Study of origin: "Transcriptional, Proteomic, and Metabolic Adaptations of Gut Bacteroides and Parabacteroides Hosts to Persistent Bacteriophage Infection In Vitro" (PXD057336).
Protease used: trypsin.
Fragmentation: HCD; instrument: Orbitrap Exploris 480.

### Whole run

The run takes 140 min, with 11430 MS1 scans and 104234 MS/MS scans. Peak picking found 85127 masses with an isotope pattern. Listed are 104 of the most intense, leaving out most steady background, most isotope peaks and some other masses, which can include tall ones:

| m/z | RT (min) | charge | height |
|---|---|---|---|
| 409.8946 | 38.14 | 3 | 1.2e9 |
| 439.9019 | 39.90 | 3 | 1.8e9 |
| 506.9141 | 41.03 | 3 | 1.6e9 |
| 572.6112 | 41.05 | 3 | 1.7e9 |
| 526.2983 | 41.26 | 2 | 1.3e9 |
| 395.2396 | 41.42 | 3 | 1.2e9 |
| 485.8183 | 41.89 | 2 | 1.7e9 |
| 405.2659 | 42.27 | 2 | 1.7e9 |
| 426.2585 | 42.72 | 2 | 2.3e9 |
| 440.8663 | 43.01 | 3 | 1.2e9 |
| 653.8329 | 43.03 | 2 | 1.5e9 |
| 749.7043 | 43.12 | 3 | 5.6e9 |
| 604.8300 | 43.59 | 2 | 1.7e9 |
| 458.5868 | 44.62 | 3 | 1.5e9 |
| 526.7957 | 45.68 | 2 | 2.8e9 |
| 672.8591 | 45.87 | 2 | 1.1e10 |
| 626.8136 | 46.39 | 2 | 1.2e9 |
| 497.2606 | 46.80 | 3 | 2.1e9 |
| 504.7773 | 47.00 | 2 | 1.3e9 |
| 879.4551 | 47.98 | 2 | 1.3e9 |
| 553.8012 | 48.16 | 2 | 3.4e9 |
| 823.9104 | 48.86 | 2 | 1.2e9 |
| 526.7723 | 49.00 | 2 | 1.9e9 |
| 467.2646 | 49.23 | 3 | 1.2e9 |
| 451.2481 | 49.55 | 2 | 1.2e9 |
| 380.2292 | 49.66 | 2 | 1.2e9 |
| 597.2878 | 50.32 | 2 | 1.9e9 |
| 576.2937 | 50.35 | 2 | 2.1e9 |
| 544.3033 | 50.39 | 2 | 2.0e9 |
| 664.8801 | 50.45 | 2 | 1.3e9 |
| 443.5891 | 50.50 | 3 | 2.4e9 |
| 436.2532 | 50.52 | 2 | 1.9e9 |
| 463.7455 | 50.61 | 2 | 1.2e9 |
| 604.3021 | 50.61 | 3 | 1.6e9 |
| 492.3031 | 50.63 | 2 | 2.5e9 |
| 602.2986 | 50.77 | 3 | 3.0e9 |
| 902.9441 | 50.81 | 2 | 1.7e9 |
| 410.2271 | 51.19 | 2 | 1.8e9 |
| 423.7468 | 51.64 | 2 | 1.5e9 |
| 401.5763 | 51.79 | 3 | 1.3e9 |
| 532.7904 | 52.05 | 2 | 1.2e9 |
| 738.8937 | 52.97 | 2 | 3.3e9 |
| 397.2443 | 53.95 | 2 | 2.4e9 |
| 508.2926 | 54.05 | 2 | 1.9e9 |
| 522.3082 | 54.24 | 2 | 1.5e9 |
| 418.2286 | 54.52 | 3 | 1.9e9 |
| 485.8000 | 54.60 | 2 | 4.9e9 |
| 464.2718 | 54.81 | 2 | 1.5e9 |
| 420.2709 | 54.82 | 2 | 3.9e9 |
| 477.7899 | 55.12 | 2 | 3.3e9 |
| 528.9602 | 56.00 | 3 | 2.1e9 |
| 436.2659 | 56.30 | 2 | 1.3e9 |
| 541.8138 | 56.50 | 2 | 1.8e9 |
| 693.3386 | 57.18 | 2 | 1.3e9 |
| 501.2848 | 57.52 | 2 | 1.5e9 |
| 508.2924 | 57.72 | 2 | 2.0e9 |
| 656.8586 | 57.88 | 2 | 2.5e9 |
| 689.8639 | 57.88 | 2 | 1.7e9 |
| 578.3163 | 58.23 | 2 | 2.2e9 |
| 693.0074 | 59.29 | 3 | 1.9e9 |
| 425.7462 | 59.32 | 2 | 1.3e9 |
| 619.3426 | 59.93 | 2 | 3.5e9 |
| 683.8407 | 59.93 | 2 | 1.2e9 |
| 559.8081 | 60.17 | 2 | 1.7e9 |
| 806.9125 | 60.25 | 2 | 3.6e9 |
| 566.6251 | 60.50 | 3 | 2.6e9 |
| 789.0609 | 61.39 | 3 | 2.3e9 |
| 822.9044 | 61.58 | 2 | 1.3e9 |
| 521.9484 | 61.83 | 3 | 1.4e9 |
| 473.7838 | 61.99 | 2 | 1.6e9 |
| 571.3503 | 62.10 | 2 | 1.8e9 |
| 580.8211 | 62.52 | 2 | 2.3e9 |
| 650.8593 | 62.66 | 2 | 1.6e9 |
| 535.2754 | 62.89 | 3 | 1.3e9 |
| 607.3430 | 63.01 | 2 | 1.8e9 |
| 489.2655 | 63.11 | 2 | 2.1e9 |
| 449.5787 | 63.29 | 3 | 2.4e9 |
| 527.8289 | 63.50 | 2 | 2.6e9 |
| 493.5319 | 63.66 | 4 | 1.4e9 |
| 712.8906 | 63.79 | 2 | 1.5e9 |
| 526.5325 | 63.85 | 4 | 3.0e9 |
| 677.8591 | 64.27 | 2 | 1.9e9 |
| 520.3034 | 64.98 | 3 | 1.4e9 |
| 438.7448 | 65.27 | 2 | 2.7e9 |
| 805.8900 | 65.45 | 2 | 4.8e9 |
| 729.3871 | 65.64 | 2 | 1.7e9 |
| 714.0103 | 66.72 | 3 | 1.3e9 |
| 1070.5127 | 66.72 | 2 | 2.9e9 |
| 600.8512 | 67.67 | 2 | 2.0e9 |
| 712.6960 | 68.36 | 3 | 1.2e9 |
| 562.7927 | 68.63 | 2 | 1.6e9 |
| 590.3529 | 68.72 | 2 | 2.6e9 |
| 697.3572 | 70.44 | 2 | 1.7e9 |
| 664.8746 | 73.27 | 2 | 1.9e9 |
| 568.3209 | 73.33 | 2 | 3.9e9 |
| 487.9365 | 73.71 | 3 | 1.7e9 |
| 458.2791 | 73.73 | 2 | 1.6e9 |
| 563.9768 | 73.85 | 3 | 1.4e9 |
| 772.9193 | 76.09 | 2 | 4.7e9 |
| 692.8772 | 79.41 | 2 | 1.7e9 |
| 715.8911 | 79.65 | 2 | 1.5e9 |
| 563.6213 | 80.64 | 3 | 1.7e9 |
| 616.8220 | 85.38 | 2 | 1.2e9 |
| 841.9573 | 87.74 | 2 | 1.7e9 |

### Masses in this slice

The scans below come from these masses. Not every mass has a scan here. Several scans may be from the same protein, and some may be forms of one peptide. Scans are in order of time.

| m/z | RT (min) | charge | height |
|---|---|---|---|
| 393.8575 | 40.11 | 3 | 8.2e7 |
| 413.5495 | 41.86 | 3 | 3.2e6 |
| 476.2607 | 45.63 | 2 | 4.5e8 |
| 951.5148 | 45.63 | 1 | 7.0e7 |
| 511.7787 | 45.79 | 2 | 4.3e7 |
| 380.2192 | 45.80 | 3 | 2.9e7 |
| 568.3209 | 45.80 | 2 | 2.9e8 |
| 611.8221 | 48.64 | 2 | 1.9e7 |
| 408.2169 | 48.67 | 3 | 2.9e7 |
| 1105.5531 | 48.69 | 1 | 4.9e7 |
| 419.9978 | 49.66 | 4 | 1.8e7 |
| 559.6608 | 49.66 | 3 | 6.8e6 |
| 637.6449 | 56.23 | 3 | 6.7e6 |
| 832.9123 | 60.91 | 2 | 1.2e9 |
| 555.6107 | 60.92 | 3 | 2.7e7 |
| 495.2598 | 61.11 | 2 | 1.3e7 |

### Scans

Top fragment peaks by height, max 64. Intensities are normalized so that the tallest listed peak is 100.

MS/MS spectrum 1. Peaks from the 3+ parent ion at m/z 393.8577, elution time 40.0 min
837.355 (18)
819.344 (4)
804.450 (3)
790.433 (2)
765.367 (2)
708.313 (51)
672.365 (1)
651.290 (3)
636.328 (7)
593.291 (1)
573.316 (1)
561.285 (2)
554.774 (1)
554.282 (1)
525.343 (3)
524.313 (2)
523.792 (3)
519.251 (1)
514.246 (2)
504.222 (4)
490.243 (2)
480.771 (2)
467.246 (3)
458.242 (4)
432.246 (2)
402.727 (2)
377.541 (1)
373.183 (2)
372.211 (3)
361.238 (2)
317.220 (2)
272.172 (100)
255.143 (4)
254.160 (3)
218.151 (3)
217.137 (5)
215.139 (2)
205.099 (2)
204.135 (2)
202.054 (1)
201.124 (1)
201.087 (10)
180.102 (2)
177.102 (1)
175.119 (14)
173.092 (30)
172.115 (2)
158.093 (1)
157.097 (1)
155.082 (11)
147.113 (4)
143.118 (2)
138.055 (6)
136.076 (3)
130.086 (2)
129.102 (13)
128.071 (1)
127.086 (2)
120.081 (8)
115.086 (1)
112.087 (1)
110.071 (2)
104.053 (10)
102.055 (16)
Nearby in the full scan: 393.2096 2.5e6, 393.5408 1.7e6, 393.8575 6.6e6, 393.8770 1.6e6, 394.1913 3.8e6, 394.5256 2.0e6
Interpreted peaks:
y1	175.119
y2	272.172
y8^2+	490.243
b2	201.087
y1-17	158.093
y2-18	254.160
y2-17	255.143
a2	173.092
int GF-28	177.102
int GF	205.099
int TRD	373.183
int MTRD	504.222
imm(E)	102.055
imm(M)	104.053
imm(R-17)	112.087
imm(F)	120.081
Rank 1: AEGFMTRDPR (possible, 50%)
Protein: Small ribosomal subunit protein uS9 (rpsI, A0A139LT84, Bacteroides intestinalis), if the peptide is right

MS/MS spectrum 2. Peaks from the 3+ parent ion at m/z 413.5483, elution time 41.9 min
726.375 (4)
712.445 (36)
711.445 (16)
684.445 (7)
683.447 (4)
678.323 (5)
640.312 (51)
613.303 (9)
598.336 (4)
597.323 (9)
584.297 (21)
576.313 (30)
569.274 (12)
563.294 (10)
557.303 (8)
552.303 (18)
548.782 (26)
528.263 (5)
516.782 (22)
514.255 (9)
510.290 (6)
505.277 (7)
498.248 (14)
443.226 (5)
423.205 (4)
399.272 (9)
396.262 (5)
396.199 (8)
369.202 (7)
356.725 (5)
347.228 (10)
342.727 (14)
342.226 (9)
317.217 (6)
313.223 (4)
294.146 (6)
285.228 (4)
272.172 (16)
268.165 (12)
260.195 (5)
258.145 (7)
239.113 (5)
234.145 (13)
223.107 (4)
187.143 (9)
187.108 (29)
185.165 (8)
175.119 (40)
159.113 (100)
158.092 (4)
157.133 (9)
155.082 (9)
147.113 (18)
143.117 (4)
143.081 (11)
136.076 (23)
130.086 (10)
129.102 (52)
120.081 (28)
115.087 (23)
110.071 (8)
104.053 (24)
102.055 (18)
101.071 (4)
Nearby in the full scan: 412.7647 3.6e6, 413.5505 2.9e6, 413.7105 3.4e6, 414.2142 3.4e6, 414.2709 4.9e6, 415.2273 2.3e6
Interpreted peaks:
y1	175.119
y3	423.205
y9^2+	548.782
y10^2+	584.297
b2	143.081
y1-17	158.092
y5-64	563.294
y9-64^2+	516.782
y10-64^2+	552.303
a2	115.087
imm(E)	102.055
imm(M)	104.053
imm(F)	120.081
Rank 1: AALRAEGFM(+15.99)TR (probable, 90%)
Protein: Small ribosomal subunit protein uS9 (rpsI, A0A139LT84, Bacteroides intestinalis)
Likely co-fragmented peptide: GDKAAAESYLSK [z=3] - y1 147.113, y2 234.145, y3 347.228, b5 443.226, y4 510.290, y5 597.323

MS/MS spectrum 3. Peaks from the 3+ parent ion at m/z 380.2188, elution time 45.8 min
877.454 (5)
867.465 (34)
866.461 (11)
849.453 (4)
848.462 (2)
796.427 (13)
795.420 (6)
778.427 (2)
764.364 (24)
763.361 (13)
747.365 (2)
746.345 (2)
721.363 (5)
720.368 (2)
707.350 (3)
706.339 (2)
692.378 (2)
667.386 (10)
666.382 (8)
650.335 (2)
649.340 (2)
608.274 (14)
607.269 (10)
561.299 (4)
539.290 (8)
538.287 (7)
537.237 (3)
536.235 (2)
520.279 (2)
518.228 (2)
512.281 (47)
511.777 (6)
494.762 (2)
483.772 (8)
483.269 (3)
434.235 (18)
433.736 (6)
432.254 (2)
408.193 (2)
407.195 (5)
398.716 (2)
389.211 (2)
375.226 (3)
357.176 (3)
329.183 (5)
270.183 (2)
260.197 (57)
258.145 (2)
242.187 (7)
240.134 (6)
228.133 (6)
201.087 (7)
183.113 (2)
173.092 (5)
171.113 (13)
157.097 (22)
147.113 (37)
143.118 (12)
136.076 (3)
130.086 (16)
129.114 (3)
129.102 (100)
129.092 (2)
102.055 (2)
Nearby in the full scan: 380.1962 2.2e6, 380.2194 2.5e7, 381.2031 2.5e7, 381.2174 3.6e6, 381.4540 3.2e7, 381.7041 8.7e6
Interpreted peaks:
y1	147.113
y2	260.197
y3	375.226
y4	538.287
y5	666.382
y6	795.420
y7	866.461
y7^2+	433.736
y8^2+	483.269
y9^2+	511.777
b2	171.113
b3	270.183
y1-18	129.102
y1-17	130.086
y4-18	520.279
y6-18^2+	389.211
a2	143.118
a3	242.187
int GVA	228.133
int AEK	329.183
int GVAE	357.176
int KYD	407.195
int EKYD	536.235
imm(E)	102.055
imm(Y)	136.076
y7^2+ isotope	434.235
y8^2+ isotope	483.772
y9^2+ isotope	512.281
int EKYD isotope	537.237
y4 isotope	539.290
y5 isotope	667.386
y6 isotope	796.427
y7 isotope	867.465
Rank 1: LGVAEKYDIK as its M+3 isotope (confident, 99%)
Protein: Small ribosomal subunit protein uS9 (rpsI, A0A139LT84, Bacteroides intestinalis)

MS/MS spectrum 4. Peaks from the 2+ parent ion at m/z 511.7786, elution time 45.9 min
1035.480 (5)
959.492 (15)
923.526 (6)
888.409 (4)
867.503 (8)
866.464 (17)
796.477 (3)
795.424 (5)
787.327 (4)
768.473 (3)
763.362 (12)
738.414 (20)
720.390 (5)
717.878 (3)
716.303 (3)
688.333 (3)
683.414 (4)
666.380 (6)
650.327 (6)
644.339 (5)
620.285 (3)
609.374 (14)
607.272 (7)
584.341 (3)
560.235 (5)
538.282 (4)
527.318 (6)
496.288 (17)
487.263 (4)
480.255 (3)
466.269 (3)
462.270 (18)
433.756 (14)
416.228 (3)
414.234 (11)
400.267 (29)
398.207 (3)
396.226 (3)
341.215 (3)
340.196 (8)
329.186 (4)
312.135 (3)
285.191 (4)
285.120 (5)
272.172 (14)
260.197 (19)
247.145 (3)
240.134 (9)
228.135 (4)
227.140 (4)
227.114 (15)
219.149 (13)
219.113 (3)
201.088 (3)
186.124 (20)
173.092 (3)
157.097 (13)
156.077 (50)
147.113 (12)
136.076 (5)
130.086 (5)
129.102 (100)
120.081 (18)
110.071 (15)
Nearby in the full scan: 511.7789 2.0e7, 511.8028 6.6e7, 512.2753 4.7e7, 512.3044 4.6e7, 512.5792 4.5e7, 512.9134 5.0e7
Interpreted peaks:
y1	147.113
y2	260.197
y4	538.282
y5	666.380
y6	795.424
y7	866.464
b2	157.097
b3	228.135
b7	763.362
y1-17	130.086
a2	129.102
imm(Y)	136.076
Rank 1: GVAEKYDIK (confident, 99%)
Protein: Small ribosomal subunit protein uS9 (rpsI, A0A139LT84, Bacteroides intestinalis)

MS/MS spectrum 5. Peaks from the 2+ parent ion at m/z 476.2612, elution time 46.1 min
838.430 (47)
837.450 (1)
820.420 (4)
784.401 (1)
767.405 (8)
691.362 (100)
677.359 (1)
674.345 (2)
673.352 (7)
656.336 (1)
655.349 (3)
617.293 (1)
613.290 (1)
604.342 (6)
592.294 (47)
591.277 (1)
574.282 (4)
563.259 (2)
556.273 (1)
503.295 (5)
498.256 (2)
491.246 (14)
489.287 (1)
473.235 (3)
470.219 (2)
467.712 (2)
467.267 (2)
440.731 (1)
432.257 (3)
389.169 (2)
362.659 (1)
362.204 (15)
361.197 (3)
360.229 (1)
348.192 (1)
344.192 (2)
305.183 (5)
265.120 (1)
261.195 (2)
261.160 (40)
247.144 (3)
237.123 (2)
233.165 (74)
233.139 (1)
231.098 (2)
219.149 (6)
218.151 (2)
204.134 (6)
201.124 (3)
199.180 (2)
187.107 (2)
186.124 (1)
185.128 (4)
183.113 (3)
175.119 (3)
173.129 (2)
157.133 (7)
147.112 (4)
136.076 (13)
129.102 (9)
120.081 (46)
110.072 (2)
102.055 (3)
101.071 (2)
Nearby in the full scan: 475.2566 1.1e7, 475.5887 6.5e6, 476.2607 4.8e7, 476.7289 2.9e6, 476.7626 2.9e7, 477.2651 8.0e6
Interpreted peaks:
y1	147.112
y2	204.134
y3	305.183
y4	362.204
y5	491.246
y6	592.294
y7	691.362
y8	838.430
b2	261.160
b3	360.229
y1-18	129.102
y2-18	186.124
y2-17	187.107
y4-18	344.192
y5-18	473.235
y5-18^2+	237.123
y6-18	574.282
y7-18	673.352
y8-18	820.420
a2	233.165
int VT-28	173.129
int VT-18	183.113
int VT	201.124
int FV-28	219.149
int TE	231.098
int FV	247.144
int FVT	348.192
int TEGT	389.169
imm(E)	102.055
imm(F)	120.081
Rank 1: IFVTEGTGK (confident, 99%)
Protein: Small ribosomal subunit protein uS9 (rpsI, A0A139LT84, Bacteroides intestinalis)

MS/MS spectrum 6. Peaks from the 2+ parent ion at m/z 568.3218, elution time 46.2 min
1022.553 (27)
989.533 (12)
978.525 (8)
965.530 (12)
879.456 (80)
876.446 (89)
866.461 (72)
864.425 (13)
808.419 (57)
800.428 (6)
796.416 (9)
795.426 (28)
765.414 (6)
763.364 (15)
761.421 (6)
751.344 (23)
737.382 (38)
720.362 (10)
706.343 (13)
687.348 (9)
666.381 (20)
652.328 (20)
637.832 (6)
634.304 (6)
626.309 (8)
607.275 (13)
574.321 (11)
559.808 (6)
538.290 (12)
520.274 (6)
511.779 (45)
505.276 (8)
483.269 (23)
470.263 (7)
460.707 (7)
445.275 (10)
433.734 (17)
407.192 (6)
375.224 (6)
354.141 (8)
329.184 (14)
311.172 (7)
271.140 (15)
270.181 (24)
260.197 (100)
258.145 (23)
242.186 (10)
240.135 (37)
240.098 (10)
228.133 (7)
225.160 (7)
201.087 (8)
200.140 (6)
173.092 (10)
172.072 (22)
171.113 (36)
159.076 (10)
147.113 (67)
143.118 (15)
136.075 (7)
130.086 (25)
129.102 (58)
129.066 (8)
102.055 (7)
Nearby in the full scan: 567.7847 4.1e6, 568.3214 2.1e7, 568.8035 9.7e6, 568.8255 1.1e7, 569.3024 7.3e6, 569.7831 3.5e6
Against scan 4, this peptide measures about 113.09 Da heavier. The two peak together, so the shorter may have broken off the longer in the ion source. Recurring here: scan 4's y1, y2, y4, y5, y6 and y7. Shifted by that mass: that scan's b2 to 270.181 (b3 here), b7 to 876.446 (b8 here).
Interpreted peaks:
y1	147.113
y2	260.197
y3	375.224
y4	538.290
y5	666.381
y6	795.426
y7	866.461
y7^2+	433.734
y8	965.530
y8^2+	483.269
y9	1022.553
y9^2+	511.779
b2	171.113
b3	270.181
b5	470.263
b7	761.421
b8	876.446
b9	989.533
y1-18	129.102
y1-17	130.086
y4-18	520.274
a2	143.118
a3	242.186
p-17^2+	559.808
int AE-28	173.092
int AE	201.087
int GVA	228.133
int KYD	407.192
imm(E)	102.055
imm(Y)	136.075
Rank 1: LGVAEKYDIK (confident, 99%)
Protein: Small ribosomal subunit protein uS9 (rpsI, A0A139LT84, Bacteroides intestinalis)
Likely co-fragmented peptide: ASVAAYEAQVK [z=2] - b2 159.076, b3 258.145, b4 329.184, y4 445.275, y5 574.321, y6 737.382, b8 763.364, y7 808.419, y8 879.456, y9 978.525

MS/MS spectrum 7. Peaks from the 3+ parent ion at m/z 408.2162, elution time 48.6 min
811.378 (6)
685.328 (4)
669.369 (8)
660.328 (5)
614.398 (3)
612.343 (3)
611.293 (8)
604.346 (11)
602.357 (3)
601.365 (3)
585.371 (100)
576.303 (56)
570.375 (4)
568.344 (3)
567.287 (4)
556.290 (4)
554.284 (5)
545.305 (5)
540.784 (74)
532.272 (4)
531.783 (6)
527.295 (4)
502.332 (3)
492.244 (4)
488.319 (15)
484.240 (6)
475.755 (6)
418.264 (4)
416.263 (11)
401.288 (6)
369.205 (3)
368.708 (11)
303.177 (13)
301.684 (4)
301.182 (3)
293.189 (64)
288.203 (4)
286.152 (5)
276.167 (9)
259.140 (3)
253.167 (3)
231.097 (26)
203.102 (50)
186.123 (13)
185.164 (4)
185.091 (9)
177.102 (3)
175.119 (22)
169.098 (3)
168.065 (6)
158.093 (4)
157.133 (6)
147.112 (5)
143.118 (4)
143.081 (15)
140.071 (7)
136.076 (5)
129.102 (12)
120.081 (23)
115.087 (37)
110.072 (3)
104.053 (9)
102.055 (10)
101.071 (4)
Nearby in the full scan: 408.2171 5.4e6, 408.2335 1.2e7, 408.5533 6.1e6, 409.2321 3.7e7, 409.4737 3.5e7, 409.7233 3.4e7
Compared with scan 2, the neutral mass is about 16.00 Da lighter. The peaks in common include that scan's b2 and y1. Moved by the same mass, divided by the ion's charge: that scan's y9^2+ to 540.784, y10^2+ to 576.303.
Interpreted peaks:
y1	175.119
y2	276.167
y5	611.293
y7	811.378
y8^2+	484.240
y9^2+	540.784
y10^2+	576.303
b2	143.081
b6	612.343
b7	669.369
y1-17	158.093
y2-17	259.140
y9-18^2+	531.783
y9-17^2+	532.272
a2	115.087
imm(E)	102.055
imm(M)	104.053
imm(F)	120.081
Rank 1: AALRAEGFMTR (confident, 99%)
Protein: Small ribosomal subunit protein uS9 (rpsI, A0A139LT84, Bacteroides intestinalis)

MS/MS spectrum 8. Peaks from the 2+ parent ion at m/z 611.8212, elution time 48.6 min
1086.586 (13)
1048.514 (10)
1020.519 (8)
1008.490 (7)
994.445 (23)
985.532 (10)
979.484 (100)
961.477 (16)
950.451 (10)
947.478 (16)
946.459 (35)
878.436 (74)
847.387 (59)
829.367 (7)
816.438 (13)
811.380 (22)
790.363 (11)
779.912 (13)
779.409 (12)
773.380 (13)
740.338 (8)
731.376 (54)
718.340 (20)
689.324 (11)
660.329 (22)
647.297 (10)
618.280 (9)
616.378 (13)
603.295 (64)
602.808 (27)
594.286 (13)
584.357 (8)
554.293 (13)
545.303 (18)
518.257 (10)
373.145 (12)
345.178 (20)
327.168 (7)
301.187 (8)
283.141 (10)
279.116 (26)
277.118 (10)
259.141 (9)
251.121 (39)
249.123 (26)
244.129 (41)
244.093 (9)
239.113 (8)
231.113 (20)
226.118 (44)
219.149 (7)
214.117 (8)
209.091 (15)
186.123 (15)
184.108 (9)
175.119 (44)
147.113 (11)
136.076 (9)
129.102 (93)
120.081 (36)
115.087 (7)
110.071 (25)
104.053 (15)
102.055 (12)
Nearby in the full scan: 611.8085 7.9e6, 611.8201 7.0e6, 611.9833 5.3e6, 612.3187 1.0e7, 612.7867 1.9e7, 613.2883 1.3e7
Interpreted peaks:
y1	175.119
y6	740.338
y7	811.380
b8	816.438
b9	947.478
b10	1048.514
y2-17	259.141
y8-17	950.451
a2	115.087
p-18^2+	602.808
imm(E)	102.055
imm(M)	104.053
imm(F)	120.081
Rank 1: AALRAEGFMTR (confident, 99%)
Protein: Small ribosomal subunit protein uS9 (rpsI, A0A139LT84, Bacteroides intestinalis)
Likely co-fragmented peptide: DKTFADELQR [z=2] - b2 244.129, b3 345.178, y4 545.303, y5 660.329, y7 878.436, y8 979.484

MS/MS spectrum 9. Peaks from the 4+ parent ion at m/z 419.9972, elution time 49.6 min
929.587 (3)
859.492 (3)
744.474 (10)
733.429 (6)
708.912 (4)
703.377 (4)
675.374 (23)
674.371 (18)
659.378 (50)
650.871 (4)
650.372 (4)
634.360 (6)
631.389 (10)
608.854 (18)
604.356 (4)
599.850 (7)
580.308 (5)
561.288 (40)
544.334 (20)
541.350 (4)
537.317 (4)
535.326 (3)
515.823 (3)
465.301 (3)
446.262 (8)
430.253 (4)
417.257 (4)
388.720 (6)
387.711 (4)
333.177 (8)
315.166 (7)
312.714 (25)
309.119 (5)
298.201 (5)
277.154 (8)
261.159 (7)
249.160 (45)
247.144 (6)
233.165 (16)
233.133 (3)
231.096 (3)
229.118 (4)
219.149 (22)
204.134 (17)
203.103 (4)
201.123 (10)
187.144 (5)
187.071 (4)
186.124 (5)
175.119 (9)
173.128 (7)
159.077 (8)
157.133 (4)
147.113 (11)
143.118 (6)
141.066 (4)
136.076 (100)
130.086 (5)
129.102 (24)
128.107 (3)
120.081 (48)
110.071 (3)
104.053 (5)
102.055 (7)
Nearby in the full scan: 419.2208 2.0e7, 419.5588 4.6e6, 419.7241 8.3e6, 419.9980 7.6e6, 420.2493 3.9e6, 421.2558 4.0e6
Interpreted peaks:
y1	175.119
y3	417.257
y5	631.389
y6	744.474
y8	929.587
y8^2+	465.301
y9^2+	515.823
y10^2+	544.334
y11^2+	608.854
y12^2+	659.378
y13^2+	708.912
b2	261.159
y10-18^2+	535.326
y11-18^2+	599.850
y12-18^2+	650.372
y12-17^2+	650.871
a2	233.165
imm(E)	102.055
imm(F)	120.081
Rank 1: IFVTEGTGKITINKR (confident, 99%)
Protein: Small ribosomal subunit protein uS9 (rpsI, A0A139LT84, Bacteroides intestinalis)

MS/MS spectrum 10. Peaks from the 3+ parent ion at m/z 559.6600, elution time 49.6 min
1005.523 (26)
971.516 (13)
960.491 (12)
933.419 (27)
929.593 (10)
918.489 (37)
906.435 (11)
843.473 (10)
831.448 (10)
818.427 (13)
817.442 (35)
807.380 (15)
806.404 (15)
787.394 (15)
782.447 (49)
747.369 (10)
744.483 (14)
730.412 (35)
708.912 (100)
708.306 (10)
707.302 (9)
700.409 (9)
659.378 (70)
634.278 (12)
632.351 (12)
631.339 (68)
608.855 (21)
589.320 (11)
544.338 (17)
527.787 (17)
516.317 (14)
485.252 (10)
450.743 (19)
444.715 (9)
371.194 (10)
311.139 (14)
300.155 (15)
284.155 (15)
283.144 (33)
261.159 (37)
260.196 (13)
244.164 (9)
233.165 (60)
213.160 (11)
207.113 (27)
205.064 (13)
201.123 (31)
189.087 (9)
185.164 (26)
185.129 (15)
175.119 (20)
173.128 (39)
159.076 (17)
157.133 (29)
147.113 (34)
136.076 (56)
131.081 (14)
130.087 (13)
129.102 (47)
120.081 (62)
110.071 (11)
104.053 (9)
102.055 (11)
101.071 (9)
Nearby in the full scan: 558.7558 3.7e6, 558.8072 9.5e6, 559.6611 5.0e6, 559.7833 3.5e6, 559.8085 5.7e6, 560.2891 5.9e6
The same neutral mass as scan 9, in a different charge state and at about the same time. Shared peaks include that scan's b2, y1, y8, y10^2+, y11^2+, y12^2+ and y13^2+.
Interpreted peaks:
y1	175.119
y8	929.593
y10^2+	544.338
y11^2+	608.855
y12^2+	659.378
y13^2+	708.912
y14^2+	782.447
b2	261.159
b8-18	787.394
a2	233.165
imm(E)	102.055
imm(F)	120.081
Rank 1: IFVTEGTGKITINKR (confident, 99%)
Protein: Small ribosomal subunit protein uS9 (rpsI, A0A139LT84, Bacteroides intestinalis)
Likely co-fragmented peptide: LSTSVDGALGAK [z=2] - y1 147.113, b2 201.123, y6 516.317, y7 631.339, y8 730.412, y9 817.442, y10 918.489, y11 1005.523

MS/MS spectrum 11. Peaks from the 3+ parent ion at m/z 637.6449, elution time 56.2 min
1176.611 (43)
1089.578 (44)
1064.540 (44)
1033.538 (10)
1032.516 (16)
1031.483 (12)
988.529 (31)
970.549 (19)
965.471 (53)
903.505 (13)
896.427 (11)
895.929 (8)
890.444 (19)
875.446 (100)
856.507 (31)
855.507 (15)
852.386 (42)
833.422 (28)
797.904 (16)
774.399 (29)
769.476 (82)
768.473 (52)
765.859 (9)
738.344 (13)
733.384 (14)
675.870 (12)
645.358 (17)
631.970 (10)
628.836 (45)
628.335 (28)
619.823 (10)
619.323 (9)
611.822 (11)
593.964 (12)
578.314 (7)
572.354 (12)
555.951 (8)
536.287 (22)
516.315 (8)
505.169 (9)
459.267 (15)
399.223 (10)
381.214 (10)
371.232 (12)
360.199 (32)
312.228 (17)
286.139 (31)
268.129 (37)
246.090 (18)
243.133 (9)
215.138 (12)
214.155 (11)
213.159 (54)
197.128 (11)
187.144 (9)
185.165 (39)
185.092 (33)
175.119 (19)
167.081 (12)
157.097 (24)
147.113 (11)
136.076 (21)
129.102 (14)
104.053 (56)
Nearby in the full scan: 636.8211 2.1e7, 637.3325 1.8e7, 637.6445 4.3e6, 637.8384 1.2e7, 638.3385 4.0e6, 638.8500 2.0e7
Interpreted peaks:
y1	175.119
y11^2+	611.822
y12^2+	675.870
y13^2+	733.384
y14^2+	797.904
y15^2+	833.422
y15^3+	555.951
y16^2+	890.444
y16^3+	593.964
b2	246.090
p-17^3+	631.970
imm(M)	104.053
Rank 1: MNAEDKAALRAEGFMTR (probable, 90%)
Protein: Small ribosomal subunit protein uS9 (rpsI, A0A139LT84, Bacteroides intestinalis)
Likely co-fragmented peptide: GDMNSPVLVGGAR [z=2] - y4 360.199, y5 459.267, b5 505.169, y6 572.354, y8 768.473, y9 855.507

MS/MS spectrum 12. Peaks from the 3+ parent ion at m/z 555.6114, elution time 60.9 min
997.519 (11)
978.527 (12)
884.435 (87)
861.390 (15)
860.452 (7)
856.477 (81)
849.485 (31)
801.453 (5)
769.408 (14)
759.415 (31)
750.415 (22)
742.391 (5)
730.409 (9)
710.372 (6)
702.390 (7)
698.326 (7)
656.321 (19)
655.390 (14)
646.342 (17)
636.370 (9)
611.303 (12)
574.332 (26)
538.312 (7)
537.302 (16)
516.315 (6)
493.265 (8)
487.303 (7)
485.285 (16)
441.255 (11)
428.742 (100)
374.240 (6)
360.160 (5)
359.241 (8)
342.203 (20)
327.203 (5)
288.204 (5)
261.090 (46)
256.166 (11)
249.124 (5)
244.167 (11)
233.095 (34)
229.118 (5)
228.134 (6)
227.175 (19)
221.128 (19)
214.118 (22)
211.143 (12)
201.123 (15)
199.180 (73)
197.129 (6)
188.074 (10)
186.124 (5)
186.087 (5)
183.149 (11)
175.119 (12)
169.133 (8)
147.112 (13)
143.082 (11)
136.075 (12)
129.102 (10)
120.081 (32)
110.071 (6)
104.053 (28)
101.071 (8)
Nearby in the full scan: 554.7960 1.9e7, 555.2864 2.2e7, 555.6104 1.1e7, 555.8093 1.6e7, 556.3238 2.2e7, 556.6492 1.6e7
Interpreted peaks:
y1	175.119
y2	288.204
y3	359.241
y4	487.303
y5	574.332
y6	702.390
y7	759.415
y8	860.452
b2	214.118
b3	327.203
y7-17	742.391
a2	186.124
imm(Q)	101.071
imm(F)	120.081
Rank 1: VNLC(+57.02)GGGFTGQSQALR (confident, 99%)
Protein: Small ribosomal subunit protein uS9 (rpsI, A0A139LT84, Bacteroides intestinalis)
Likely co-fragmented peptide: MEVNVYNIK [z=2] - y1 147.112, b2 261.090, b3 360.160, y3 374.240, y4 537.302, y5 636.370, y6 750.415, y7 849.485, y8 978.527

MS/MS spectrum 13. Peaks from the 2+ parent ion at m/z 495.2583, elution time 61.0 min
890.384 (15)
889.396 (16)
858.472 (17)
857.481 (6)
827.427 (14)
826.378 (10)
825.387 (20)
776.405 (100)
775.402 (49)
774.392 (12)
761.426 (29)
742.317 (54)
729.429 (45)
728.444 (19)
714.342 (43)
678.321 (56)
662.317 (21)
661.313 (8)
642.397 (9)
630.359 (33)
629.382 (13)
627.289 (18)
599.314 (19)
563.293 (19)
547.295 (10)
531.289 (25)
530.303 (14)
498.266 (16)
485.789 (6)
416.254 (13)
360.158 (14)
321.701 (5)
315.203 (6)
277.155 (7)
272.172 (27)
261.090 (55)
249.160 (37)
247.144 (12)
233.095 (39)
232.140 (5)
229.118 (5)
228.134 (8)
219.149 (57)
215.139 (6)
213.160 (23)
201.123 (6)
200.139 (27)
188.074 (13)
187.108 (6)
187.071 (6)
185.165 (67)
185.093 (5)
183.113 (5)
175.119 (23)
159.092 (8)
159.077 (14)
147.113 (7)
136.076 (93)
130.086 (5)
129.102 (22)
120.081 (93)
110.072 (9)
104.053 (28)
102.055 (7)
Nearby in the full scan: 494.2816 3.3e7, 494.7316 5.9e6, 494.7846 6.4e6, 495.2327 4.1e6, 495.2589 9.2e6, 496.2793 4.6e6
Interpreted peaks:
y1	175.119
y2	232.140
y5	531.289
y6	630.359
y7	729.429
y8	858.472
b2	261.090
b3	360.158
b6-18	627.289
a2	233.095
imm(E)	102.055
imm(M)	104.053
Rank 1: MEVVN(+0.98)ALGR (probable, 95%)
Protein: Small ribosomal subunit protein uS9 (rpsI, A0A139LT84, Bacteroides intestinalis)

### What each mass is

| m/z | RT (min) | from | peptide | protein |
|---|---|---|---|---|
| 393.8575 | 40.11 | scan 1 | AEGFMTRDPR (only a guess) | rpsI, if the peptide is right |
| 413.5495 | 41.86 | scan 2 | AALRAEGFM(+15.99)TR | rpsI |
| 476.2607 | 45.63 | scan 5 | IFVTEGTGK | rpsI |
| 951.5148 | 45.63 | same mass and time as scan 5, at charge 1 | IFVTEGTGK | rpsI |
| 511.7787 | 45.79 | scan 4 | GVAEKYDIK | rpsI |
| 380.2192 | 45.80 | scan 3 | LGVAEKYDIK as its M+3 isotope | rpsI |
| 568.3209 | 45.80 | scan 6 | LGVAEKYDIK | rpsI |
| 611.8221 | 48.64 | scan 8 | AALRAEGFMTR | rpsI |
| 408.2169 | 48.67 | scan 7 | AALRAEGFMTR | rpsI |
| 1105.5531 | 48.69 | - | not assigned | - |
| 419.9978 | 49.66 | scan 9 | IFVTEGTGKITINKR | rpsI |
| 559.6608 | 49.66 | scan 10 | IFVTEGTGKITINKR | rpsI |
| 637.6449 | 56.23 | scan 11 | MNAEDKAALRAEGFMTR | rpsI |
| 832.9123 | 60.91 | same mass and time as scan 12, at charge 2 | VNLC(+57.02)GGGFTGQSQALR | rpsI |
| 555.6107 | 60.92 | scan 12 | VNLC(+57.02)GGGFTGQSQALR | rpsI |
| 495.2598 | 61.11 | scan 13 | MEVVN(+0.98)ALGR | rpsI |

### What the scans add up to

- Scans 2, 3, 4, 5, 6, 7, 8, 9, 10, 11, 12 and 13: 8 peptides of Small ribosomal subunit protein uS9 (rpsI, A0A139LT84, Bacteroides intestinalis). These scans cover residues 1-9, 17-31, 53-78 and 88-104 of its 128 residues. Scan 1 may belong here too.